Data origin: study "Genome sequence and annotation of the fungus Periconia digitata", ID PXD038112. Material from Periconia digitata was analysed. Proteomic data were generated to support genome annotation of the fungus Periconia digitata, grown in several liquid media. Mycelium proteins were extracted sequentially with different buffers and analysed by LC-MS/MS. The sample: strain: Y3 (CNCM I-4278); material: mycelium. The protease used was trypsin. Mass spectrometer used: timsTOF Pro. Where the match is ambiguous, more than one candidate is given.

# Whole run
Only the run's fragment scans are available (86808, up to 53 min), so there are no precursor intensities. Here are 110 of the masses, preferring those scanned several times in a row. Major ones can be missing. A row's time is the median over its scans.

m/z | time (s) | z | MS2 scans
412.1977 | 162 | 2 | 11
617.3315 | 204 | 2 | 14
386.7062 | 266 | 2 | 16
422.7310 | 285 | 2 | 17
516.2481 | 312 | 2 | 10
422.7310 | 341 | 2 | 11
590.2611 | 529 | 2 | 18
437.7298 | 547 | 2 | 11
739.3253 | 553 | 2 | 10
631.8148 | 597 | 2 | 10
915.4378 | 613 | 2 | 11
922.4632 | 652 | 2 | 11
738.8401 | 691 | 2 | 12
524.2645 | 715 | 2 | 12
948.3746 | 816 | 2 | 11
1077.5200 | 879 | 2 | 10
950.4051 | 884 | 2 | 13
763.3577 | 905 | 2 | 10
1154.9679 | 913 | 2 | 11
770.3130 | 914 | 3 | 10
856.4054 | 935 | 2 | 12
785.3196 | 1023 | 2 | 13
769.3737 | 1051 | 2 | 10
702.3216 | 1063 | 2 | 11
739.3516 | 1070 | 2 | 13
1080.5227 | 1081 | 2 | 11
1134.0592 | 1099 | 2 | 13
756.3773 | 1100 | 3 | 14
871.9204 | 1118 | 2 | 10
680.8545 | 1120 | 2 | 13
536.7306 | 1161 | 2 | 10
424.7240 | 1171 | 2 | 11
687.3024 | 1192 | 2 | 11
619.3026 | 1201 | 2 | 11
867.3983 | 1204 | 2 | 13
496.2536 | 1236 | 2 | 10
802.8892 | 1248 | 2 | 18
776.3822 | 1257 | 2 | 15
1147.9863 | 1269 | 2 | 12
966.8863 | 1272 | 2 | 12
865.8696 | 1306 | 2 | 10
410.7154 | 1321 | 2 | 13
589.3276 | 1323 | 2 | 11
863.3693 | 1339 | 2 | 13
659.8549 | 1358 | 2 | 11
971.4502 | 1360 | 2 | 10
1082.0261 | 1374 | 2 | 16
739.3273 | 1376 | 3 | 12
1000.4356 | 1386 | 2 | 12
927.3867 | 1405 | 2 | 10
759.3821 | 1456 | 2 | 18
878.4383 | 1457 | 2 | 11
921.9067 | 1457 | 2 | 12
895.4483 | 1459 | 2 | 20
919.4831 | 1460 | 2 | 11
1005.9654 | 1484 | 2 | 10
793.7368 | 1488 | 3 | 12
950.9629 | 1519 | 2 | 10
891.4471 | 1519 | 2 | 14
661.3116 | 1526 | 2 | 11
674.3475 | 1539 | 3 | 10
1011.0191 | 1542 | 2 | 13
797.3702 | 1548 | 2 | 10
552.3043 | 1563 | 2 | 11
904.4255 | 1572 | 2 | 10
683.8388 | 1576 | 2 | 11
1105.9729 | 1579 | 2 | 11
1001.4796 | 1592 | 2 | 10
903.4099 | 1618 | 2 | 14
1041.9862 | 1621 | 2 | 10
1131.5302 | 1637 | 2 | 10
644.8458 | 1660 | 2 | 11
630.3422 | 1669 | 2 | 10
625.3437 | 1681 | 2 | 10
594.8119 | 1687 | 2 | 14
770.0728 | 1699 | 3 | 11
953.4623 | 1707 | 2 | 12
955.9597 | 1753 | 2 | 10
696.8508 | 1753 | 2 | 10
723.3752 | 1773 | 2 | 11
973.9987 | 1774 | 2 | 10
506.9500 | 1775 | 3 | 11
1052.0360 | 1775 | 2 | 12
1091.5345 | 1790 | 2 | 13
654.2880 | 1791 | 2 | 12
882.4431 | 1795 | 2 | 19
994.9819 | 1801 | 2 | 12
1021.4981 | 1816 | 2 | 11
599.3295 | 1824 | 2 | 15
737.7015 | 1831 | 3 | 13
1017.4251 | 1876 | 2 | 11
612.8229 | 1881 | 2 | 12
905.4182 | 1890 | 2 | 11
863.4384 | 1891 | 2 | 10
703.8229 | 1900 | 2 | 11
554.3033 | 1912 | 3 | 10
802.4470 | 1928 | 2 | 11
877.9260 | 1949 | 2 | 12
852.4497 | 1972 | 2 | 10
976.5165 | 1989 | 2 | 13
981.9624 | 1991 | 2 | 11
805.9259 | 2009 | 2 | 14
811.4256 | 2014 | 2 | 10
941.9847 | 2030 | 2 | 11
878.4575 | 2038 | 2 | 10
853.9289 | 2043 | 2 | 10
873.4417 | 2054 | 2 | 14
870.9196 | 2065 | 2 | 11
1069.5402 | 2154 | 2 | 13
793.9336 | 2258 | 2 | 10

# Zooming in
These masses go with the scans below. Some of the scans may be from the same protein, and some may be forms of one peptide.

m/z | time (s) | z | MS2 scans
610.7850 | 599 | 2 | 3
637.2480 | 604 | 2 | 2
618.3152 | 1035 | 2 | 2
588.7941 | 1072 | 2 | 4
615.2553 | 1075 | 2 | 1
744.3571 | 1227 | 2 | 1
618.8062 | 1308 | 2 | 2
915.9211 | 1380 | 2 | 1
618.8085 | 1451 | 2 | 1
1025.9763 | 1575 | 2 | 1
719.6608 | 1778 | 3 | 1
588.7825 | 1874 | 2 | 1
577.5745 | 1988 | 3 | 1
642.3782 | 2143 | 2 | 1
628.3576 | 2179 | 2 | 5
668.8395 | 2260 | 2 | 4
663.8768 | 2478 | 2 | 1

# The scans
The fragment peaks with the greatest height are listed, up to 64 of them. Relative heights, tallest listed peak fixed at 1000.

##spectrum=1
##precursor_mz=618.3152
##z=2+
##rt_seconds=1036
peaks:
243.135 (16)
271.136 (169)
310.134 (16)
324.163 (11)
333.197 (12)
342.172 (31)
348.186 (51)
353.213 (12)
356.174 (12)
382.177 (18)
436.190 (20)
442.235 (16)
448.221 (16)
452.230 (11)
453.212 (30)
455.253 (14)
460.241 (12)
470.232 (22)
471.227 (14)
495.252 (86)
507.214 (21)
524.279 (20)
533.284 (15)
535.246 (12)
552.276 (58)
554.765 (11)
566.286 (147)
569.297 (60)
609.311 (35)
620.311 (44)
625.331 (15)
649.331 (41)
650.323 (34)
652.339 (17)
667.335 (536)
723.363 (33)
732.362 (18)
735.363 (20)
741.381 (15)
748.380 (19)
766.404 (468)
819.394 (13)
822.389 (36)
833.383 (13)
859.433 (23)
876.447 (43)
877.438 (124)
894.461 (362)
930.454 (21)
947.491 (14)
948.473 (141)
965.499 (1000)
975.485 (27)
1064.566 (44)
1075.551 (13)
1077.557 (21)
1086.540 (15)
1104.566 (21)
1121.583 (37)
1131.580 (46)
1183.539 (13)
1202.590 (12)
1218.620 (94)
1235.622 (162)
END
Best hit: NGVAQVTAFNSK - very strong, 99%
Source protein: Cutinase (PDIGIT_LOCUS6033, A0A9W4UCT3)
Ion assignments: 271.136 b3, 324.163 b4-H2O, 342.172 b4, 348.186 y3, 442.235 a5, 453.212 b5-NH3, 470.232 b5, 495.252 y4, 524.279 y10-NH3²⁺, 552.276 b6-NH3, 566.286 y5, 569.297 b6, 609.311 prec-H2O²⁺, 649.331 y6-H2O, 652.339 b7-H2O, 667.335 y6, 723.363 b8-H2O, 741.381 b8, 766.404 y7, 876.447 y8-H2O, 877.438 y8-NH3, 894.461 y8, 947.491 y9-H2O, 948.473 y9-NH3, 965.499 y9, 1064.566 y10, 1104.566 y11-NH3, 1121.583 y11, 1235.622 prec

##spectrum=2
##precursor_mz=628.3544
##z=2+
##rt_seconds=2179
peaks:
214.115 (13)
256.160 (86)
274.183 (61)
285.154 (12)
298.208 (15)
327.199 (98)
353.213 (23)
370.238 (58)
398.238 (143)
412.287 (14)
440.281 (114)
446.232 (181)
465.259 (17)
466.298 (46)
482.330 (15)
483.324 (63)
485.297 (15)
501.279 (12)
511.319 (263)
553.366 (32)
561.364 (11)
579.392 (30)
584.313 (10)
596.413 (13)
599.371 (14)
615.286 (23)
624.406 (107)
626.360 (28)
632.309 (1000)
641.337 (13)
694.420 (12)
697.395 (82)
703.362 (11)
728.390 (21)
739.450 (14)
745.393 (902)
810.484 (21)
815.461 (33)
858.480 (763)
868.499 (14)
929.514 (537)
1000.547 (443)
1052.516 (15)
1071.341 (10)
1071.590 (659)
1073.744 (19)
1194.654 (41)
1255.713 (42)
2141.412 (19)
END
Best hit: AIAAALLWGDVR - very strong, 99%
Source protein: Cutinase (PDIGIT_LOCUS6033, A0A9W4UCT3)
Ion assignments: 214.115 internal AAA, 256.160 b3, 274.183 y2, 298.208 internal ALL, 327.199 b4, 398.238 b5, 446.232 y4, 465.259 y8²⁺, 483.324 a6, 511.319 b6, 615.286 y5-NH3, 624.406 b7, 632.309 y5, 745.393 y6, 810.484 b8, 858.480 y7, 929.514 y8, 1000.547 y9, 1071.590 y10, 1255.713 prec

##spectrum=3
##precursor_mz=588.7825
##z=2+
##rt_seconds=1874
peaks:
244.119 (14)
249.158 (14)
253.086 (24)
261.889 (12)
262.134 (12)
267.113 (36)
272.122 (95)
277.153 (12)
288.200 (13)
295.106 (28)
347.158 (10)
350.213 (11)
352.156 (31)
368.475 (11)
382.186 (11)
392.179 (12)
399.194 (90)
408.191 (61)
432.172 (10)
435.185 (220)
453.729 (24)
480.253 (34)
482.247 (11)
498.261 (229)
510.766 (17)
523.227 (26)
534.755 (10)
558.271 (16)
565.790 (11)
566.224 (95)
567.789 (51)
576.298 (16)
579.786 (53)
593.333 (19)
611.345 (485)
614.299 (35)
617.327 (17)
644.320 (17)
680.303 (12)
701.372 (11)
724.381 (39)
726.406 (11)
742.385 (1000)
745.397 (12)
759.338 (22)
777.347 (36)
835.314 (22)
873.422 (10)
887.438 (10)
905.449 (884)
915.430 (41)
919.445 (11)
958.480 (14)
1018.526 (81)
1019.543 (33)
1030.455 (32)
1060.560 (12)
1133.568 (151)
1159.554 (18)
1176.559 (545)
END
Best hit: [Carbamyl]-DLYMIVHDK - strong, 85%
Source protein: Cytochrome b5 heme-binding domain-containing protein (PDIGIT_LOCUS4749, A0A9W4XT00)
Ion assignments: 249.158 internal LY-CO, 262.134 y2, 267.113 internal YM-CO, 272.122 b2, 277.153 internal LY, 295.106 internal YM, 350.213 internal IVH, 352.156 internal VHD, 399.194 y3, 408.191 internal LYM, 435.185 b3, 480.253 y4-H2O, 498.261 y4, 566.224 b4, 579.786 prec-H2O²⁺, 593.333 y5-H2O, 611.345 y5, 724.381 y6-H2O, 742.385 y6, 887.438 y7-H2O, 905.449 y7, 915.430 b7, 1018.526 y8, 1030.455 b8, 1176.559 prec

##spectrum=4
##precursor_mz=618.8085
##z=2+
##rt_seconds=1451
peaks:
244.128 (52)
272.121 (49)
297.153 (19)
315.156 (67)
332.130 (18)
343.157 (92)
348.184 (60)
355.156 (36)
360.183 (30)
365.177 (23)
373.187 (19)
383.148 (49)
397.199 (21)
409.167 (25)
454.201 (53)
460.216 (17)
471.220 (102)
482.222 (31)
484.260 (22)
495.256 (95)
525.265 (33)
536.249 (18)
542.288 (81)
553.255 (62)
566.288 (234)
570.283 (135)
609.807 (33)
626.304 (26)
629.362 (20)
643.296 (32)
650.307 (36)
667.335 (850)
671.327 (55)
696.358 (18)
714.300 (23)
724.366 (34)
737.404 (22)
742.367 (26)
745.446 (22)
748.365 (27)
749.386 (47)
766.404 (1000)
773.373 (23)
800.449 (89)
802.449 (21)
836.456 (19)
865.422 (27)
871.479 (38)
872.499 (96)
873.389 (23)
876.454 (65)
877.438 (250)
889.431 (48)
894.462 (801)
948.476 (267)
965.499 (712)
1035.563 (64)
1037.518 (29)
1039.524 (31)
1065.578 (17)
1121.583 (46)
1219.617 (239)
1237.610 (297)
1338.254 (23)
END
Against scan 1, the neutral mass is about 0.99 Da heavier. Recurring here: that scan's y3, y4, y5, y6, y7, y8, y9 and y11. Shifted by that mass: that scan's b3 to 272.121, b4 to 343.157, b5 to 471.220, b6 to 570.283, b8 to 742.367.
Best hit: N[Deamidated]GVAQVTAFNSK - very strong, 99%
Source protein: Cutinase (PDIGIT_LOCUS6033, A0A9W4UCT3)
Ion assignments: 244.128 a3, 272.121 b3, 343.157 b4, 348.184 y3, 471.220 b5, 495.256 y4, 542.288 a6, 553.255 b6-NH3, 566.288 y5, 570.283 b6, 609.807 prec-H2O²⁺, 650.307 y6-NH3, 667.335 y6, 671.327 b7, 724.366 b8-H2O, 742.367 b8, 749.386 y7-NH3, 766.404 y7, 876.454 y8-H2O, 877.438 y8-NH3, 889.431 b9, 894.462 y8, 948.476 y9-NH3, 965.499 y9, 1121.583 y11

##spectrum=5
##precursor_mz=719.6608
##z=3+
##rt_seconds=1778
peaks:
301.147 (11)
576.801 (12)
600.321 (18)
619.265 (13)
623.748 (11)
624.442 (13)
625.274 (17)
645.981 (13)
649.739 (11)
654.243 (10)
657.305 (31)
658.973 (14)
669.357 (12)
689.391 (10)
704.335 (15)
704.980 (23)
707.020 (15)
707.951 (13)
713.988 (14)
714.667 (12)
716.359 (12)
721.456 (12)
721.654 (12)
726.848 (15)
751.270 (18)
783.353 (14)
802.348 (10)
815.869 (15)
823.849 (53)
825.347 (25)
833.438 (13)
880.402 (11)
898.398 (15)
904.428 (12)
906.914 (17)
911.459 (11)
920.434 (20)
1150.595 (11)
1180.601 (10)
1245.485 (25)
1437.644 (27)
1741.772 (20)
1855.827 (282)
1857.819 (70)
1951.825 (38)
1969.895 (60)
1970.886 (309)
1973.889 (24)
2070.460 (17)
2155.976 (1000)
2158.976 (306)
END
Best hit: unknown

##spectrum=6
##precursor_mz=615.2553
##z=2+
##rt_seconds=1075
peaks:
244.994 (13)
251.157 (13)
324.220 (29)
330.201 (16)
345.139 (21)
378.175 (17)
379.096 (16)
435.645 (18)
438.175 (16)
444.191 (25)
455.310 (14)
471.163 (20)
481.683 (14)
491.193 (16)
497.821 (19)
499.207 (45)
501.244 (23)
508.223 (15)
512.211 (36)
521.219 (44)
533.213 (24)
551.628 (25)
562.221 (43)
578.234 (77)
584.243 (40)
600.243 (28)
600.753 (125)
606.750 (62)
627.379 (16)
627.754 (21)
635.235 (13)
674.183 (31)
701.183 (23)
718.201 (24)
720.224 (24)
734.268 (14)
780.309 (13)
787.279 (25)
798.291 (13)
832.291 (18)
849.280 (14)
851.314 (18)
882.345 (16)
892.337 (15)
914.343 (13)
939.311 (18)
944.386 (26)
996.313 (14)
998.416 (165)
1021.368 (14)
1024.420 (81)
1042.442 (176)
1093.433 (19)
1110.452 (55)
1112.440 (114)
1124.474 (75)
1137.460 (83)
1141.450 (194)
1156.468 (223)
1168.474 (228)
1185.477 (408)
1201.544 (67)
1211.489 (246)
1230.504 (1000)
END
Best hit: TSPLIDATC[Carbamidomethyl]AK with an iron(III) ion in place of three protons (+52.911 Da) (unlocalised) - weak, 40%
Source protein: Cutinase (PDIGIT_LOCUS6033, A0A9W4UCT3), if the peptide is right
Ion assignments: 378.175 y3, 512.211 y9-H2O²⁺, 521.219 y9²⁺, 606.750 prec-NH3²⁺, 701.183 y6-NH3, 718.201 y6, 944.386 y8, 1110.452 y10-H2O

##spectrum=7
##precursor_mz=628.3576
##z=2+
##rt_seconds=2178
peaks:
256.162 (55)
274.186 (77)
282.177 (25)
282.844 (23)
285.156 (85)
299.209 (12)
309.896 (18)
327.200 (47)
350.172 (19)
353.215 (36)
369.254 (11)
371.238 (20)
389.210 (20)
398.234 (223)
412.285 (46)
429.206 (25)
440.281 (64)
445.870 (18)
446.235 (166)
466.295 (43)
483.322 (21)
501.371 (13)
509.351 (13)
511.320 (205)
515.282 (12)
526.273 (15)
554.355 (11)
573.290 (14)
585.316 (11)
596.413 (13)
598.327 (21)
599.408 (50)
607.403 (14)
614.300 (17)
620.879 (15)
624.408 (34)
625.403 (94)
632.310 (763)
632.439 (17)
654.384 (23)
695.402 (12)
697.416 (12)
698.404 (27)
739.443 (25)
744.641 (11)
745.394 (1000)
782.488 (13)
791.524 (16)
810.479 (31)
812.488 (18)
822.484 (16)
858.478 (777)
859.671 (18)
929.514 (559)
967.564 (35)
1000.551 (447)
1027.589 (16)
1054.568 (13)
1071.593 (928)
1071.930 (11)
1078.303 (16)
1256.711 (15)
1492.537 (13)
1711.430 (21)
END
Same precursor as scan 2 and at about the same time. The peaks in common include that scan's y2, y4, y5, y6, y7, y8, y9 and y10.
Best hit: AIAAALLWGDVR - very strong, 99%
Source protein: Cutinase (PDIGIT_LOCUS6033, A0A9W4UCT3)
Ion assignments: 256.162 b3, 274.186 y2, 327.200 b4, 389.210 y3, 398.234 b5, 429.206 y4-NH3, 446.235 y4, 483.322 a6, 511.320 b6, 596.413 a7, 614.300 y5-H2O, 624.408 b7, 632.310 y5, 745.394 y6, 782.488 a8, 810.479 b8, 858.478 y7, 929.514 y8, 1000.551 y9, 1054.568 y10-NH3, 1071.593 y10

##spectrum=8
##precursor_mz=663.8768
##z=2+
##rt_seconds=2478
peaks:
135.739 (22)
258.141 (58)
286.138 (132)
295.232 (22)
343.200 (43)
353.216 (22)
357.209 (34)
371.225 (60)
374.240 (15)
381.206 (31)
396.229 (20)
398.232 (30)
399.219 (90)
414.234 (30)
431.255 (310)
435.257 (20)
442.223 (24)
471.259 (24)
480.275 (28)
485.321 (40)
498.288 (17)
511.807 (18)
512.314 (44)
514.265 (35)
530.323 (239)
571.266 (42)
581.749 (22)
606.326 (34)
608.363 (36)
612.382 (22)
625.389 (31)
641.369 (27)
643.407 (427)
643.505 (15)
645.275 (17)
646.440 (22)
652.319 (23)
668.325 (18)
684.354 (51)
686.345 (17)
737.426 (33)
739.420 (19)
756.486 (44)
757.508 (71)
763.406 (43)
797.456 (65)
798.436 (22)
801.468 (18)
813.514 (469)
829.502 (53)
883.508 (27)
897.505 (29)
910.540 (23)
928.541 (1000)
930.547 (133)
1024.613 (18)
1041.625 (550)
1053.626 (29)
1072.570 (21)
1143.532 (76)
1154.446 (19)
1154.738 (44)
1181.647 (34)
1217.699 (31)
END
Best hit: [Carbamyl]-EILDGLLVGNLK - strong, 90%
Source protein: Cytochrome b5 heme-binding domain-containing protein (PDIGIT_LOCUS4749, A0A9W4XT00)
Ion assignments: 258.141 a2, 286.138 b2, 357.209 y3-NH3, 371.225 a3, 374.240 y3, 381.206 b3-H2O, 399.219 b3, 414.234 y4-NH3, 431.255 y4, 512.314 y10-H2O²⁺, 530.323 y5, 571.266 b5, 643.407 y6, 684.354 b6, 756.486 y7, 797.456 b7, 813.514 y8, 910.540 y9-H2O, 928.541 y9, 1024.613 y10-NH3, 1041.625 y10

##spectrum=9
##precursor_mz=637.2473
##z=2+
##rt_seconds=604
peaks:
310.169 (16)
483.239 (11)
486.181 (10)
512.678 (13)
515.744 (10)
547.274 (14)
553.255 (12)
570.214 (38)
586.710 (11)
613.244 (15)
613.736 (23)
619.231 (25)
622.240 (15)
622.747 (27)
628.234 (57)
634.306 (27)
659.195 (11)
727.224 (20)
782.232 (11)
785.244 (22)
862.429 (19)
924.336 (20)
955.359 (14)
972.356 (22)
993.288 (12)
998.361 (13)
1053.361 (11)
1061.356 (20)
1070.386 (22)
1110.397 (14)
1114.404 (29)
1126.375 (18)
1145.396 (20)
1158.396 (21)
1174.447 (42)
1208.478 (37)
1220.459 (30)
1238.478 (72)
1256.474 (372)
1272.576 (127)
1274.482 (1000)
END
Best hit: VSDGLDSNSAAGK + an iron(III) ion in place of three protons (+52.911 Da) (site open) - very weak, 30%
Source protein: Cutinase (PDIGIT_LOCUS6033, A0A9W4UCT3), if the peptide is right
Ion assignments: 547.274 y6, 628.234 prec-H2O²⁺, 634.306 y7, 727.224 b7, 972.356 y10

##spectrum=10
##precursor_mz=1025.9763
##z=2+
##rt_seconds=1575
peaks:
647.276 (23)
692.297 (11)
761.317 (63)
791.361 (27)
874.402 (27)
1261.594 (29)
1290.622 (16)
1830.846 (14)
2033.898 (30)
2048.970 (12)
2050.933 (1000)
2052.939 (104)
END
Best hit: GYSQGAQVTGDILGGPGGC[Carbamidomethyl]EK - strong, 90%
Source protein: Cutinase (PDIGIT_LOCUS6033, A0A9W4UCT3)
Ion assignments: 647.276 y6, 692.297 b7, 761.317 y8, 791.361 b8, 874.402 y9, 1290.622 b13, 1830.846 y19, 2050.933 prec

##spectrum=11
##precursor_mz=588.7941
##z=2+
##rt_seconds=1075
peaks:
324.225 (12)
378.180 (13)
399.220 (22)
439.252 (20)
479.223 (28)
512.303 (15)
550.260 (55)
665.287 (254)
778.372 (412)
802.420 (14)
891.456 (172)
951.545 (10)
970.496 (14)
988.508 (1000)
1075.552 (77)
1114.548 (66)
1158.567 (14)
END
Best hit: TSPLIDATC[Carbamidomethyl]AK - very strong, 99%
Source protein: Cutinase (PDIGIT_LOCUS6033, A0A9W4UCT3)
Ion assignments: 324.225 internal PLI, 378.180 y3, 399.220 b4, 439.252 internal PLID, 479.223 y4, 512.303 b5, 550.260 y5, 665.287 y6, 778.372 y7, 891.456 y8, 970.496 y9-H2O, 988.508 y9, 1075.552 y10

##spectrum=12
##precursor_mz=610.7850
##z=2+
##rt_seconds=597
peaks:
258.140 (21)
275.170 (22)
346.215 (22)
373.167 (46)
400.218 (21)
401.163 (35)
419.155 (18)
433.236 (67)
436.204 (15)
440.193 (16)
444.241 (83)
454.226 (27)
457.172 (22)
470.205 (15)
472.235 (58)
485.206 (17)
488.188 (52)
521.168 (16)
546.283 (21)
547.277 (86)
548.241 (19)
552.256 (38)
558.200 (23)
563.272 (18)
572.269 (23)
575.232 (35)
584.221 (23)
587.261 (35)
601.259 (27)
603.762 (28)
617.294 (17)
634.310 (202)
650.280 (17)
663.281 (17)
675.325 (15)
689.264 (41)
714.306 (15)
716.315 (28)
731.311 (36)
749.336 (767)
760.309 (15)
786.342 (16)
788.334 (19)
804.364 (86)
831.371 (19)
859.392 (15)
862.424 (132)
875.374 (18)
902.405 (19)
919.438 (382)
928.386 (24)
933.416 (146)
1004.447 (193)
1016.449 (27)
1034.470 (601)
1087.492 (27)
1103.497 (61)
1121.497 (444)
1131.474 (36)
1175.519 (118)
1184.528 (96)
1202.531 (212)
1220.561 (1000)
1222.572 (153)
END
Best hit: VSDGLDSNSAAGK - very strong, 99%
Source protein: Cutinase (PDIGIT_LOCUS6033, A0A9W4UCT3)
Ion assignments: 258.140 y3-NH3, 275.170 y3, 373.167 internal SDGL, 401.163 internal DGLD, 433.236 y5, 444.241 a5, 454.226 b5-H2O, 472.235 b5, 547.277 y6, 587.261 b6, 634.310 y7, 749.336 y8, 788.334 b8, 862.424 y9, 875.374 b9, 902.405 y10-NH3, 919.438 y10, 928.386 b10-H2O, 1016.449 y11-H2O, 1034.470 y11, 1103.497 y12-H2O, 1121.497 y12, 1220.561 prec

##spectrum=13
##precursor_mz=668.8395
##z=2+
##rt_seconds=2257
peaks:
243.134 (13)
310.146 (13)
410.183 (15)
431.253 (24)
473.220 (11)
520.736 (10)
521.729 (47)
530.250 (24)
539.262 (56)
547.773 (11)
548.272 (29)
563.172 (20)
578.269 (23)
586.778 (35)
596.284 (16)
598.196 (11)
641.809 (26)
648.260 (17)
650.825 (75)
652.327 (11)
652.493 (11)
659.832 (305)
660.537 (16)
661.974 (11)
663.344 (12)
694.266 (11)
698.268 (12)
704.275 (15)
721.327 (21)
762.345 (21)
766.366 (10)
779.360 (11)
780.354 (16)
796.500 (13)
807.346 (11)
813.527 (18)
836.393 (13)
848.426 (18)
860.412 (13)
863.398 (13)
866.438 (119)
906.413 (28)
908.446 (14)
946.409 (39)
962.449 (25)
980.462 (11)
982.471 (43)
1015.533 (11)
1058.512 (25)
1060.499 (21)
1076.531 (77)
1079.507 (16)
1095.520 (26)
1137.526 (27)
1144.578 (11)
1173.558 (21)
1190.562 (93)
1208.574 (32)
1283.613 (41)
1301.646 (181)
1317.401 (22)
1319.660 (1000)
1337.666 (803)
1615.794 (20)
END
Best hit: EILDGLLVGNLK with an iron(III) ion in place of three protons (+52.911 Da); the site is not settled - weak, 45%
Source protein: Cytochrome b5 heme-binding domain-containing protein (PDIGIT_LOCUS4749, A0A9W4XT00), if the peptide is right
Ion assignments: 243.134 b2, 539.262 y10-NH3²⁺, 547.773 y10²⁺, 563.172 b5-H2O, 659.832 prec-H2O²⁺, 694.266 b6, 796.500 y8-NH3, 807.346 b7, 813.527 y8, 906.413 b8, 1076.531 y10-H2O, 1190.562 b11

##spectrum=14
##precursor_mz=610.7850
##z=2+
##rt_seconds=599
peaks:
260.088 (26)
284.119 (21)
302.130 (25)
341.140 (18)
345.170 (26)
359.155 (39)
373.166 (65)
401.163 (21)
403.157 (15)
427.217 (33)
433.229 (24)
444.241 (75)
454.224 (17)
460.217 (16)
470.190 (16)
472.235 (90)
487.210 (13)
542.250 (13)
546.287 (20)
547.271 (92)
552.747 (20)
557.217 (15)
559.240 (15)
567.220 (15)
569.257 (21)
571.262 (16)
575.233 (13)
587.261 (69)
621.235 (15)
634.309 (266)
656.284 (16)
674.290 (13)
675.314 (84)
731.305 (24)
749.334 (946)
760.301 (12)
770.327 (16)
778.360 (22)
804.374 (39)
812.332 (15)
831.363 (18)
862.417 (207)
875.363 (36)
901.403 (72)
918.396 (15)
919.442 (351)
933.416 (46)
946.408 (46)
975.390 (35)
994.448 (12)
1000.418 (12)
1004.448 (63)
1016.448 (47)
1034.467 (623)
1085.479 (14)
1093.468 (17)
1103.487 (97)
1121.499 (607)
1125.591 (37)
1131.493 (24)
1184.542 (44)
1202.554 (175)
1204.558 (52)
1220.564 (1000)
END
Same precursor as scan 12 and at about the same time. The peaks in common include that scan's y5, y6, y7, y8, y9, y10, y11 and y12.
Best hit: VSDGLDSNSAAGK - very strong, 99%
Source protein: Cutinase (PDIGIT_LOCUS6033, A0A9W4UCT3)
Ion assignments: 284.119 b3-H2O, 302.130 b3, 341.140 b4-H2O, 359.155 b4, 373.166 internal SDGL, 401.163 internal DGLD, 433.229 y5, 444.241 a5, 454.224 b5-H2O, 460.217 y10²⁺, 472.235 b5, 547.271 y6, 552.747 y12-NH3²⁺, 569.257 b6-H2O, 587.261 b6, 634.309 y7, 656.284 b7-H2O, 674.290 b7, 749.334 y8, 770.327 b8-H2O, 862.417 y9, 875.363 b9, 919.442 y10, 946.408 b10, 1000.418 b11-NH3, 1016.448 y11-H2O, 1034.467 y11, 1103.487 y12-H2O, 1121.499 y12, 1220.564 prec

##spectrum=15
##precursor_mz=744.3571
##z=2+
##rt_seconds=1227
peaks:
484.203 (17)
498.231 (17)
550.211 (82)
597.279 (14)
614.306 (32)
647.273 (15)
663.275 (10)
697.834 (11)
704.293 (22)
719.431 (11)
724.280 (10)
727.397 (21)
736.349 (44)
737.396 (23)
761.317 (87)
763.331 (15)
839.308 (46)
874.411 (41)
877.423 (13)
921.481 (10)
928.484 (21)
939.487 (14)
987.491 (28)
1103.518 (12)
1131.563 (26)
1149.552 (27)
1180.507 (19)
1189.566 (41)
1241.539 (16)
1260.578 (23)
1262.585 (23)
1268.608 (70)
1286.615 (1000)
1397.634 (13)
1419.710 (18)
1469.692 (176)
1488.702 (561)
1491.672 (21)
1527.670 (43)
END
Against scan 10, this peptide measures about 563.24 Da lighter. Recurring here: that scan's y6, y8 and y9. Moved by the same mass: that scan's b13 to 727.397 (b7 here).
Best hit: QVTGDILGGPGGC[Carbamidomethyl]EK - strong, 90%
Source protein: Cutinase (PDIGIT_LOCUS6033, A0A9W4UCT3)
Ion assignments: 484.203 b5-NH3, 597.279 b6-NH3, 614.306 b6, 647.273 y6, 704.293 y7, 727.397 b7, 761.317 y8, 874.411 y9, 921.481 b10-NH3, 987.491 y10, 1260.578 y13

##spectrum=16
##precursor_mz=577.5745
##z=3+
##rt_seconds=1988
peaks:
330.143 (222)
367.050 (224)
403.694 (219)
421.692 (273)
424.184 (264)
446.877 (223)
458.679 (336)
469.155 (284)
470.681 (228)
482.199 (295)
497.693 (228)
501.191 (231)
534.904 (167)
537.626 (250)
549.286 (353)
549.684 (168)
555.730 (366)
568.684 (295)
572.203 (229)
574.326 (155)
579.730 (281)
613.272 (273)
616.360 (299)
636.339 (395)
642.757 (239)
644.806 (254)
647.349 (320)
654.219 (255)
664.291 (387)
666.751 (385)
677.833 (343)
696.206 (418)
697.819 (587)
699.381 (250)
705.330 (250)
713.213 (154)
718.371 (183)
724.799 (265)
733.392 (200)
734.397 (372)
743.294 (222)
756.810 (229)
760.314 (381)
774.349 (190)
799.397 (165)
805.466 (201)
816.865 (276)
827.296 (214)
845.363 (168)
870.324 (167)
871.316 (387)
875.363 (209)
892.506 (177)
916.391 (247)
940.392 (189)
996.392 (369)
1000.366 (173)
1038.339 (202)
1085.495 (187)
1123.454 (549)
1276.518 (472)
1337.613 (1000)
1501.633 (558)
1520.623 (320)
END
Best hit: none found

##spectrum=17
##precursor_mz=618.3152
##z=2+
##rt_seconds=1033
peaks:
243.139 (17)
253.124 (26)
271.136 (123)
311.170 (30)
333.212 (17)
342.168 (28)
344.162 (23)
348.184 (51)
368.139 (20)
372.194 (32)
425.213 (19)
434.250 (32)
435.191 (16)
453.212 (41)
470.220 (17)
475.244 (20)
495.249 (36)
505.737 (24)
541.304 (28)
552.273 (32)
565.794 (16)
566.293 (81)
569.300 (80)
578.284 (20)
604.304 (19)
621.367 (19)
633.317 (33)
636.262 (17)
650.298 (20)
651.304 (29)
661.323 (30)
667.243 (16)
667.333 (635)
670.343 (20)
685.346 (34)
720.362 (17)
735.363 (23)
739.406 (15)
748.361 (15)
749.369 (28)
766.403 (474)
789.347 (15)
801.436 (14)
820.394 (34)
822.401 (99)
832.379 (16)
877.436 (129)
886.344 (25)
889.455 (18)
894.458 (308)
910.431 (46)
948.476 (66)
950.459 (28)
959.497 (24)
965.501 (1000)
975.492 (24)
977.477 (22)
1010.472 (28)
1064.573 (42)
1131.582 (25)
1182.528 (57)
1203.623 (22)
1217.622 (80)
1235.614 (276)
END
Same precursor as scan 1 and at about the same time. Recurring here: scan 1's y3, y4, y5, y6, y7, y8, y9 and y10.
Best hit: NGVAQVTAFNSK - very strong, 99%
Source protein: Cutinase (PDIGIT_LOCUS6033, A0A9W4UCT3)
Ion assignments: 243.139 a3, 253.124 b3-H2O, 271.136 b3, 342.168 b4, 348.184 y3, 453.212 b5-NH3, 495.249 y4, 541.304 a6, 552.273 b6-NH3, 566.293 y5, 569.300 b6, 650.298 y6-NH3, 667.333 y6, 670.343 b7, 749.369 y7-NH3, 766.403 y7, 877.436 y8-NH3, 894.458 y8, 948.476 y9-NH3, 965.501 y9, 1064.573 y10

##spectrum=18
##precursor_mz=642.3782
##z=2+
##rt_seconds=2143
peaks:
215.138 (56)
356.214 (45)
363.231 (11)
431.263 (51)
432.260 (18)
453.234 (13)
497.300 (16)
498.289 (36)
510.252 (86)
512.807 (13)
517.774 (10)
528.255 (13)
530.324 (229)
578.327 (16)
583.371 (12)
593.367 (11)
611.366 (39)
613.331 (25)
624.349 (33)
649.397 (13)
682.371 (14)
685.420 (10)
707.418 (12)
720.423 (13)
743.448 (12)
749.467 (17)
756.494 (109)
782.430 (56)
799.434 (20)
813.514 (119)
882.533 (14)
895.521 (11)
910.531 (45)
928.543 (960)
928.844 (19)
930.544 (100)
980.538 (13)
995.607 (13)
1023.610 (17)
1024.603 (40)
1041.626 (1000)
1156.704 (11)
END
Against scan 8, this peptide measures about 43.00 Da lighter. Shared peaks include scan 8's y4, y5, y7, y8, y9 and y10. Shifted by that mass: scan 8's b3 to 356.214.
Best hit: EILDGLLVGNLK - very strong, 99%
Source protein: Cytochrome b5 heme-binding domain-containing protein (PDIGIT_LOCUS4749, A0A9W4XT00)
Ion assignments: 215.138 a2, 356.214 b3, 431.263 y4, 453.234 b4-H2O, 510.252 b5-H2O, 512.807 y10-NH3²⁺, 530.324 y5, 756.494 y7, 813.514 y8, 910.531 b9, 928.543 y9, 1023.610 y10-H2O, 1024.603 y10-NH3, 1041.626 y10

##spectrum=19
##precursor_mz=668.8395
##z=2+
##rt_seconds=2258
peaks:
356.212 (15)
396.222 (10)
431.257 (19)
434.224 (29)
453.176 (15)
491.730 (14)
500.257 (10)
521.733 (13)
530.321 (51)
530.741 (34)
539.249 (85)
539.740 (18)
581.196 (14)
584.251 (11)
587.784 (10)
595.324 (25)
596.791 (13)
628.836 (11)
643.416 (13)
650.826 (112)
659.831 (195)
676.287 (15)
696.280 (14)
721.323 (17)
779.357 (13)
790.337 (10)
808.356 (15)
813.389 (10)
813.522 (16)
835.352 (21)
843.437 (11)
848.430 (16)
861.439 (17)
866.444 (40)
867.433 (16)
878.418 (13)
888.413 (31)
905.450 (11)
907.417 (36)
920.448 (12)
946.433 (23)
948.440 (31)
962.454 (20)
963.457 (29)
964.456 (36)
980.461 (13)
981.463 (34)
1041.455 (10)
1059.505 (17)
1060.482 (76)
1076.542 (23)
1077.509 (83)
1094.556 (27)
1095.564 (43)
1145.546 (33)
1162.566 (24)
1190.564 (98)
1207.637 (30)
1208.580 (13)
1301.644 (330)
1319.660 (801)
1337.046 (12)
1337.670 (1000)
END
Compared with scan 18, the neutral mass is about 52.92 Da heavier. The peaks in common include scan 18's b3, y4, y5 and y8. Moved by the same mass: that scan's y9 to 981.463, y10 to 1094.556.
Best hit: EILDGLLVGNLK with an iron(III) ion in place of three protons (+52.911 Da); the site is not settled - strong, 90%
Source protein: Cytochrome b5 heme-binding domain-containing protein (PDIGIT_LOCUS4749, A0A9W4XT00)
Ion assignments: 356.212 b3, 431.257 y4, 530.321 y5, 643.416 y6, 659.831 prec-H2O²⁺, 813.522 y8, 888.413 b8-H2O, 963.457 y9-H2O, 981.463 y9, 1076.542 y10-H2O, 1077.509 y10-NH3, 1094.556 y10, 1162.566 a11, 1190.564 b11, 1207.637 y11

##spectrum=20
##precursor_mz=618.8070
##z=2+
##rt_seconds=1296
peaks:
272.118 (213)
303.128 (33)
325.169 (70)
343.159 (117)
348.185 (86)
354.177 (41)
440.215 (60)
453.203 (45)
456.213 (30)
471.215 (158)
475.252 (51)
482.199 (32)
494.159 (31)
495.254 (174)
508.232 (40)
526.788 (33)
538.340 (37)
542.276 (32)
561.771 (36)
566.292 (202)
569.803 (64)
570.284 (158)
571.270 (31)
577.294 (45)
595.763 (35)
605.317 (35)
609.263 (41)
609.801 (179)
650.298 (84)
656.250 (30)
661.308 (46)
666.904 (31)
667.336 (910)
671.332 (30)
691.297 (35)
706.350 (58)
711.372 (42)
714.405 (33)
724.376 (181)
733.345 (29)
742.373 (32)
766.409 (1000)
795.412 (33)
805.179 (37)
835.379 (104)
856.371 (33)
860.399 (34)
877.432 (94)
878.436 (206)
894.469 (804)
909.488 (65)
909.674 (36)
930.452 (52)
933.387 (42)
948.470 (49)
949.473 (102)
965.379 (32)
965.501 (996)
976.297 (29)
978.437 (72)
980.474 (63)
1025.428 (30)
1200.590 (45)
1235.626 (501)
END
Same precursor as scan 4, but 3 min earlier. The peaks in common include that scan's b8, y3, y4, y5, y6, y7, y8 and y9.
Best hit: N[Deamidated]GVAQVTAFNSK - very strong, 98%
Source protein: Cutinase (PDIGIT_LOCUS6033, A0A9W4UCT3)
Ion assignments: 272.118 b3, 325.169 y6-H2O²⁺, 343.159 b4, 348.185 y3, 453.203 b5-H2O, 471.215 b5, 495.254 y4, 566.292 y5, 570.284 b6, 609.801 prec-H2O²⁺, 667.336 y6, 671.332 b7, 742.373 b8, 766.409 y7, 877.432 y8-NH3, 894.469 y8, 948.470 y9-NH3, 965.501 y9

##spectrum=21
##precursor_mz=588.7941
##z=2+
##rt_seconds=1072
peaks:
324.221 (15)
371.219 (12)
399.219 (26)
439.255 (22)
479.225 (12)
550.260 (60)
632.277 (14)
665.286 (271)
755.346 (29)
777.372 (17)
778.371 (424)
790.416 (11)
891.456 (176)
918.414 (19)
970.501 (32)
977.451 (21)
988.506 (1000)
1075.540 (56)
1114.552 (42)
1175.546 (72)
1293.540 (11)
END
The same precursor as scan 11 and at about the same time. Shared peaks include that scan's b4, y4, y5, y6, y7, y8, y9 and y10.
Best hit: TSPLIDATC[Carbamidomethyl]AK - very strong, 99%
Source protein: Cutinase (PDIGIT_LOCUS6033, A0A9W4UCT3)
Ion assignments: 399.219 b4, 439.255 internal PLID, 479.225 y4, 550.260 y5, 665.286 y6, 778.371 y7, 891.456 y8, 970.501 y9-H2O, 988.506 y9, 1075.540 y10

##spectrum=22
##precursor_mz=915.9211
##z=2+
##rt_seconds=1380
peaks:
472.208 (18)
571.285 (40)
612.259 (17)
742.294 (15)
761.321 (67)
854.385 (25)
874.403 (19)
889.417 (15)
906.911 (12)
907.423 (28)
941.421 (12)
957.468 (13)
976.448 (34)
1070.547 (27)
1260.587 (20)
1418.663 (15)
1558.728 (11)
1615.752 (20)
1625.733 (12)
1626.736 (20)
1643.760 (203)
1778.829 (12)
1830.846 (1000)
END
Against scan 15, this peptide measures about 343.13 Da heavier. Shared peaks include that scan's y8, y9 and y13. Moved by the same mass: scan 15's b7 to 1070.547 (b11 here).
Best hit: SQGAQVTGDILGGPGGC[Carbamidomethyl]EK - strong, 90%
Source protein: Cutinase (PDIGIT_LOCUS6033, A0A9W4UCT3)
Ion assignments: 472.208 b5, 571.285 b6, 761.321 y8, 874.403 y9, 907.423 prec-NH3²⁺, 957.468 b10, 1070.547 b11, 1260.587 y13, 1558.728 y16, 1615.752 y17, 1830.846 prec

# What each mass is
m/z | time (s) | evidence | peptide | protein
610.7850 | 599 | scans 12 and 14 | VSDGLDSNSAAGK | Cutinase (A0A9W4UCT3)
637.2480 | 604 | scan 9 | VSDGLDSNSAAGK with an iron(III) ion in place of three protons (+52.911 Da) (unlocalised) (only a guess) | Cutinase (A0A9W4UCT3), if the peptide is right
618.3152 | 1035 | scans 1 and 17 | NGVAQVTAFNSK | Cutinase (A0A9W4UCT3)
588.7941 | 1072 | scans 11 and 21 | TSPLIDATC[Carbamidomethyl]AK | Cutinase (A0A9W4UCT3)
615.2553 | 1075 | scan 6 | TSPLIDATC[Carbamidomethyl]AK with an iron(III) ion in place of three protons (+52.911 Da); the site is not settled (only a guess) | Cutinase (A0A9W4UCT3), if the peptide is right
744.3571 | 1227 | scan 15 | QVTGDILGGPGGC[Carbamidomethyl]EK | Cutinase (A0A9W4UCT3)
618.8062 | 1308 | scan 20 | N[Deamidated]GVAQVTAFNSK | Cutinase (A0A9W4UCT3)
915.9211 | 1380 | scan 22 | SQGAQVTGDILGGPGGC[Carbamidomethyl]EK | Cutinase (A0A9W4UCT3)
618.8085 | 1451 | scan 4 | N[Deamidated]GVAQVTAFNSK | Cutinase (A0A9W4UCT3)
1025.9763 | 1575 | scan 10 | GYSQGAQVTGDILGGPGGC[Carbamidomethyl]EK | Cutinase (A0A9W4UCT3)
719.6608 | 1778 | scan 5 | no label | -
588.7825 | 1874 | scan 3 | [Carbamyl]-DLYMIVHDK | Cytochrome b5 heme-binding domain-containing protein (A0A9W4XT00)
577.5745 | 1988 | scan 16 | no label | -
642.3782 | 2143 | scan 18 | EILDGLLVGNLK | Cytochrome b5 heme-binding domain-containing protein (A0A9W4XT00)
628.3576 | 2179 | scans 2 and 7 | AIAAALLWGDVR | Cutinase (A0A9W4UCT3)
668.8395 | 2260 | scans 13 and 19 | EILDGLLVGNLK plus an iron(III) ion in place of three protons (+52.911 Da), site not determined | Cytochrome b5 heme-binding domain-containing protein (A0A9W4XT00)
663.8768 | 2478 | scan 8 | [Carbamyl]-EILDGLLVGNLK | Cytochrome b5 heme-binding domain-containing protein (A0A9W4XT00)

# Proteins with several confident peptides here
- Scans 1, 2, 4, 7, 10, 11, 12, 14, 15, 17, 20, 21 and 22: 7 peptides of Cutinase (PDIGIT_LOCUS6033, A0A9W4UCT3). These scans cover residues 50-60, 93-104 and 114-159 of its 407 residues. Scans 6 and 9 may belong here too.
- Scans 3, 8, 18 and 19: 2 peptides of Cytochrome b5 heme-binding domain-containing protein (PDIGIT_LOCUS4749, A0A9W4XT00). These scans cover residues 19-27 and 68-79 of its 130 residues. Scan 13 may belong here too.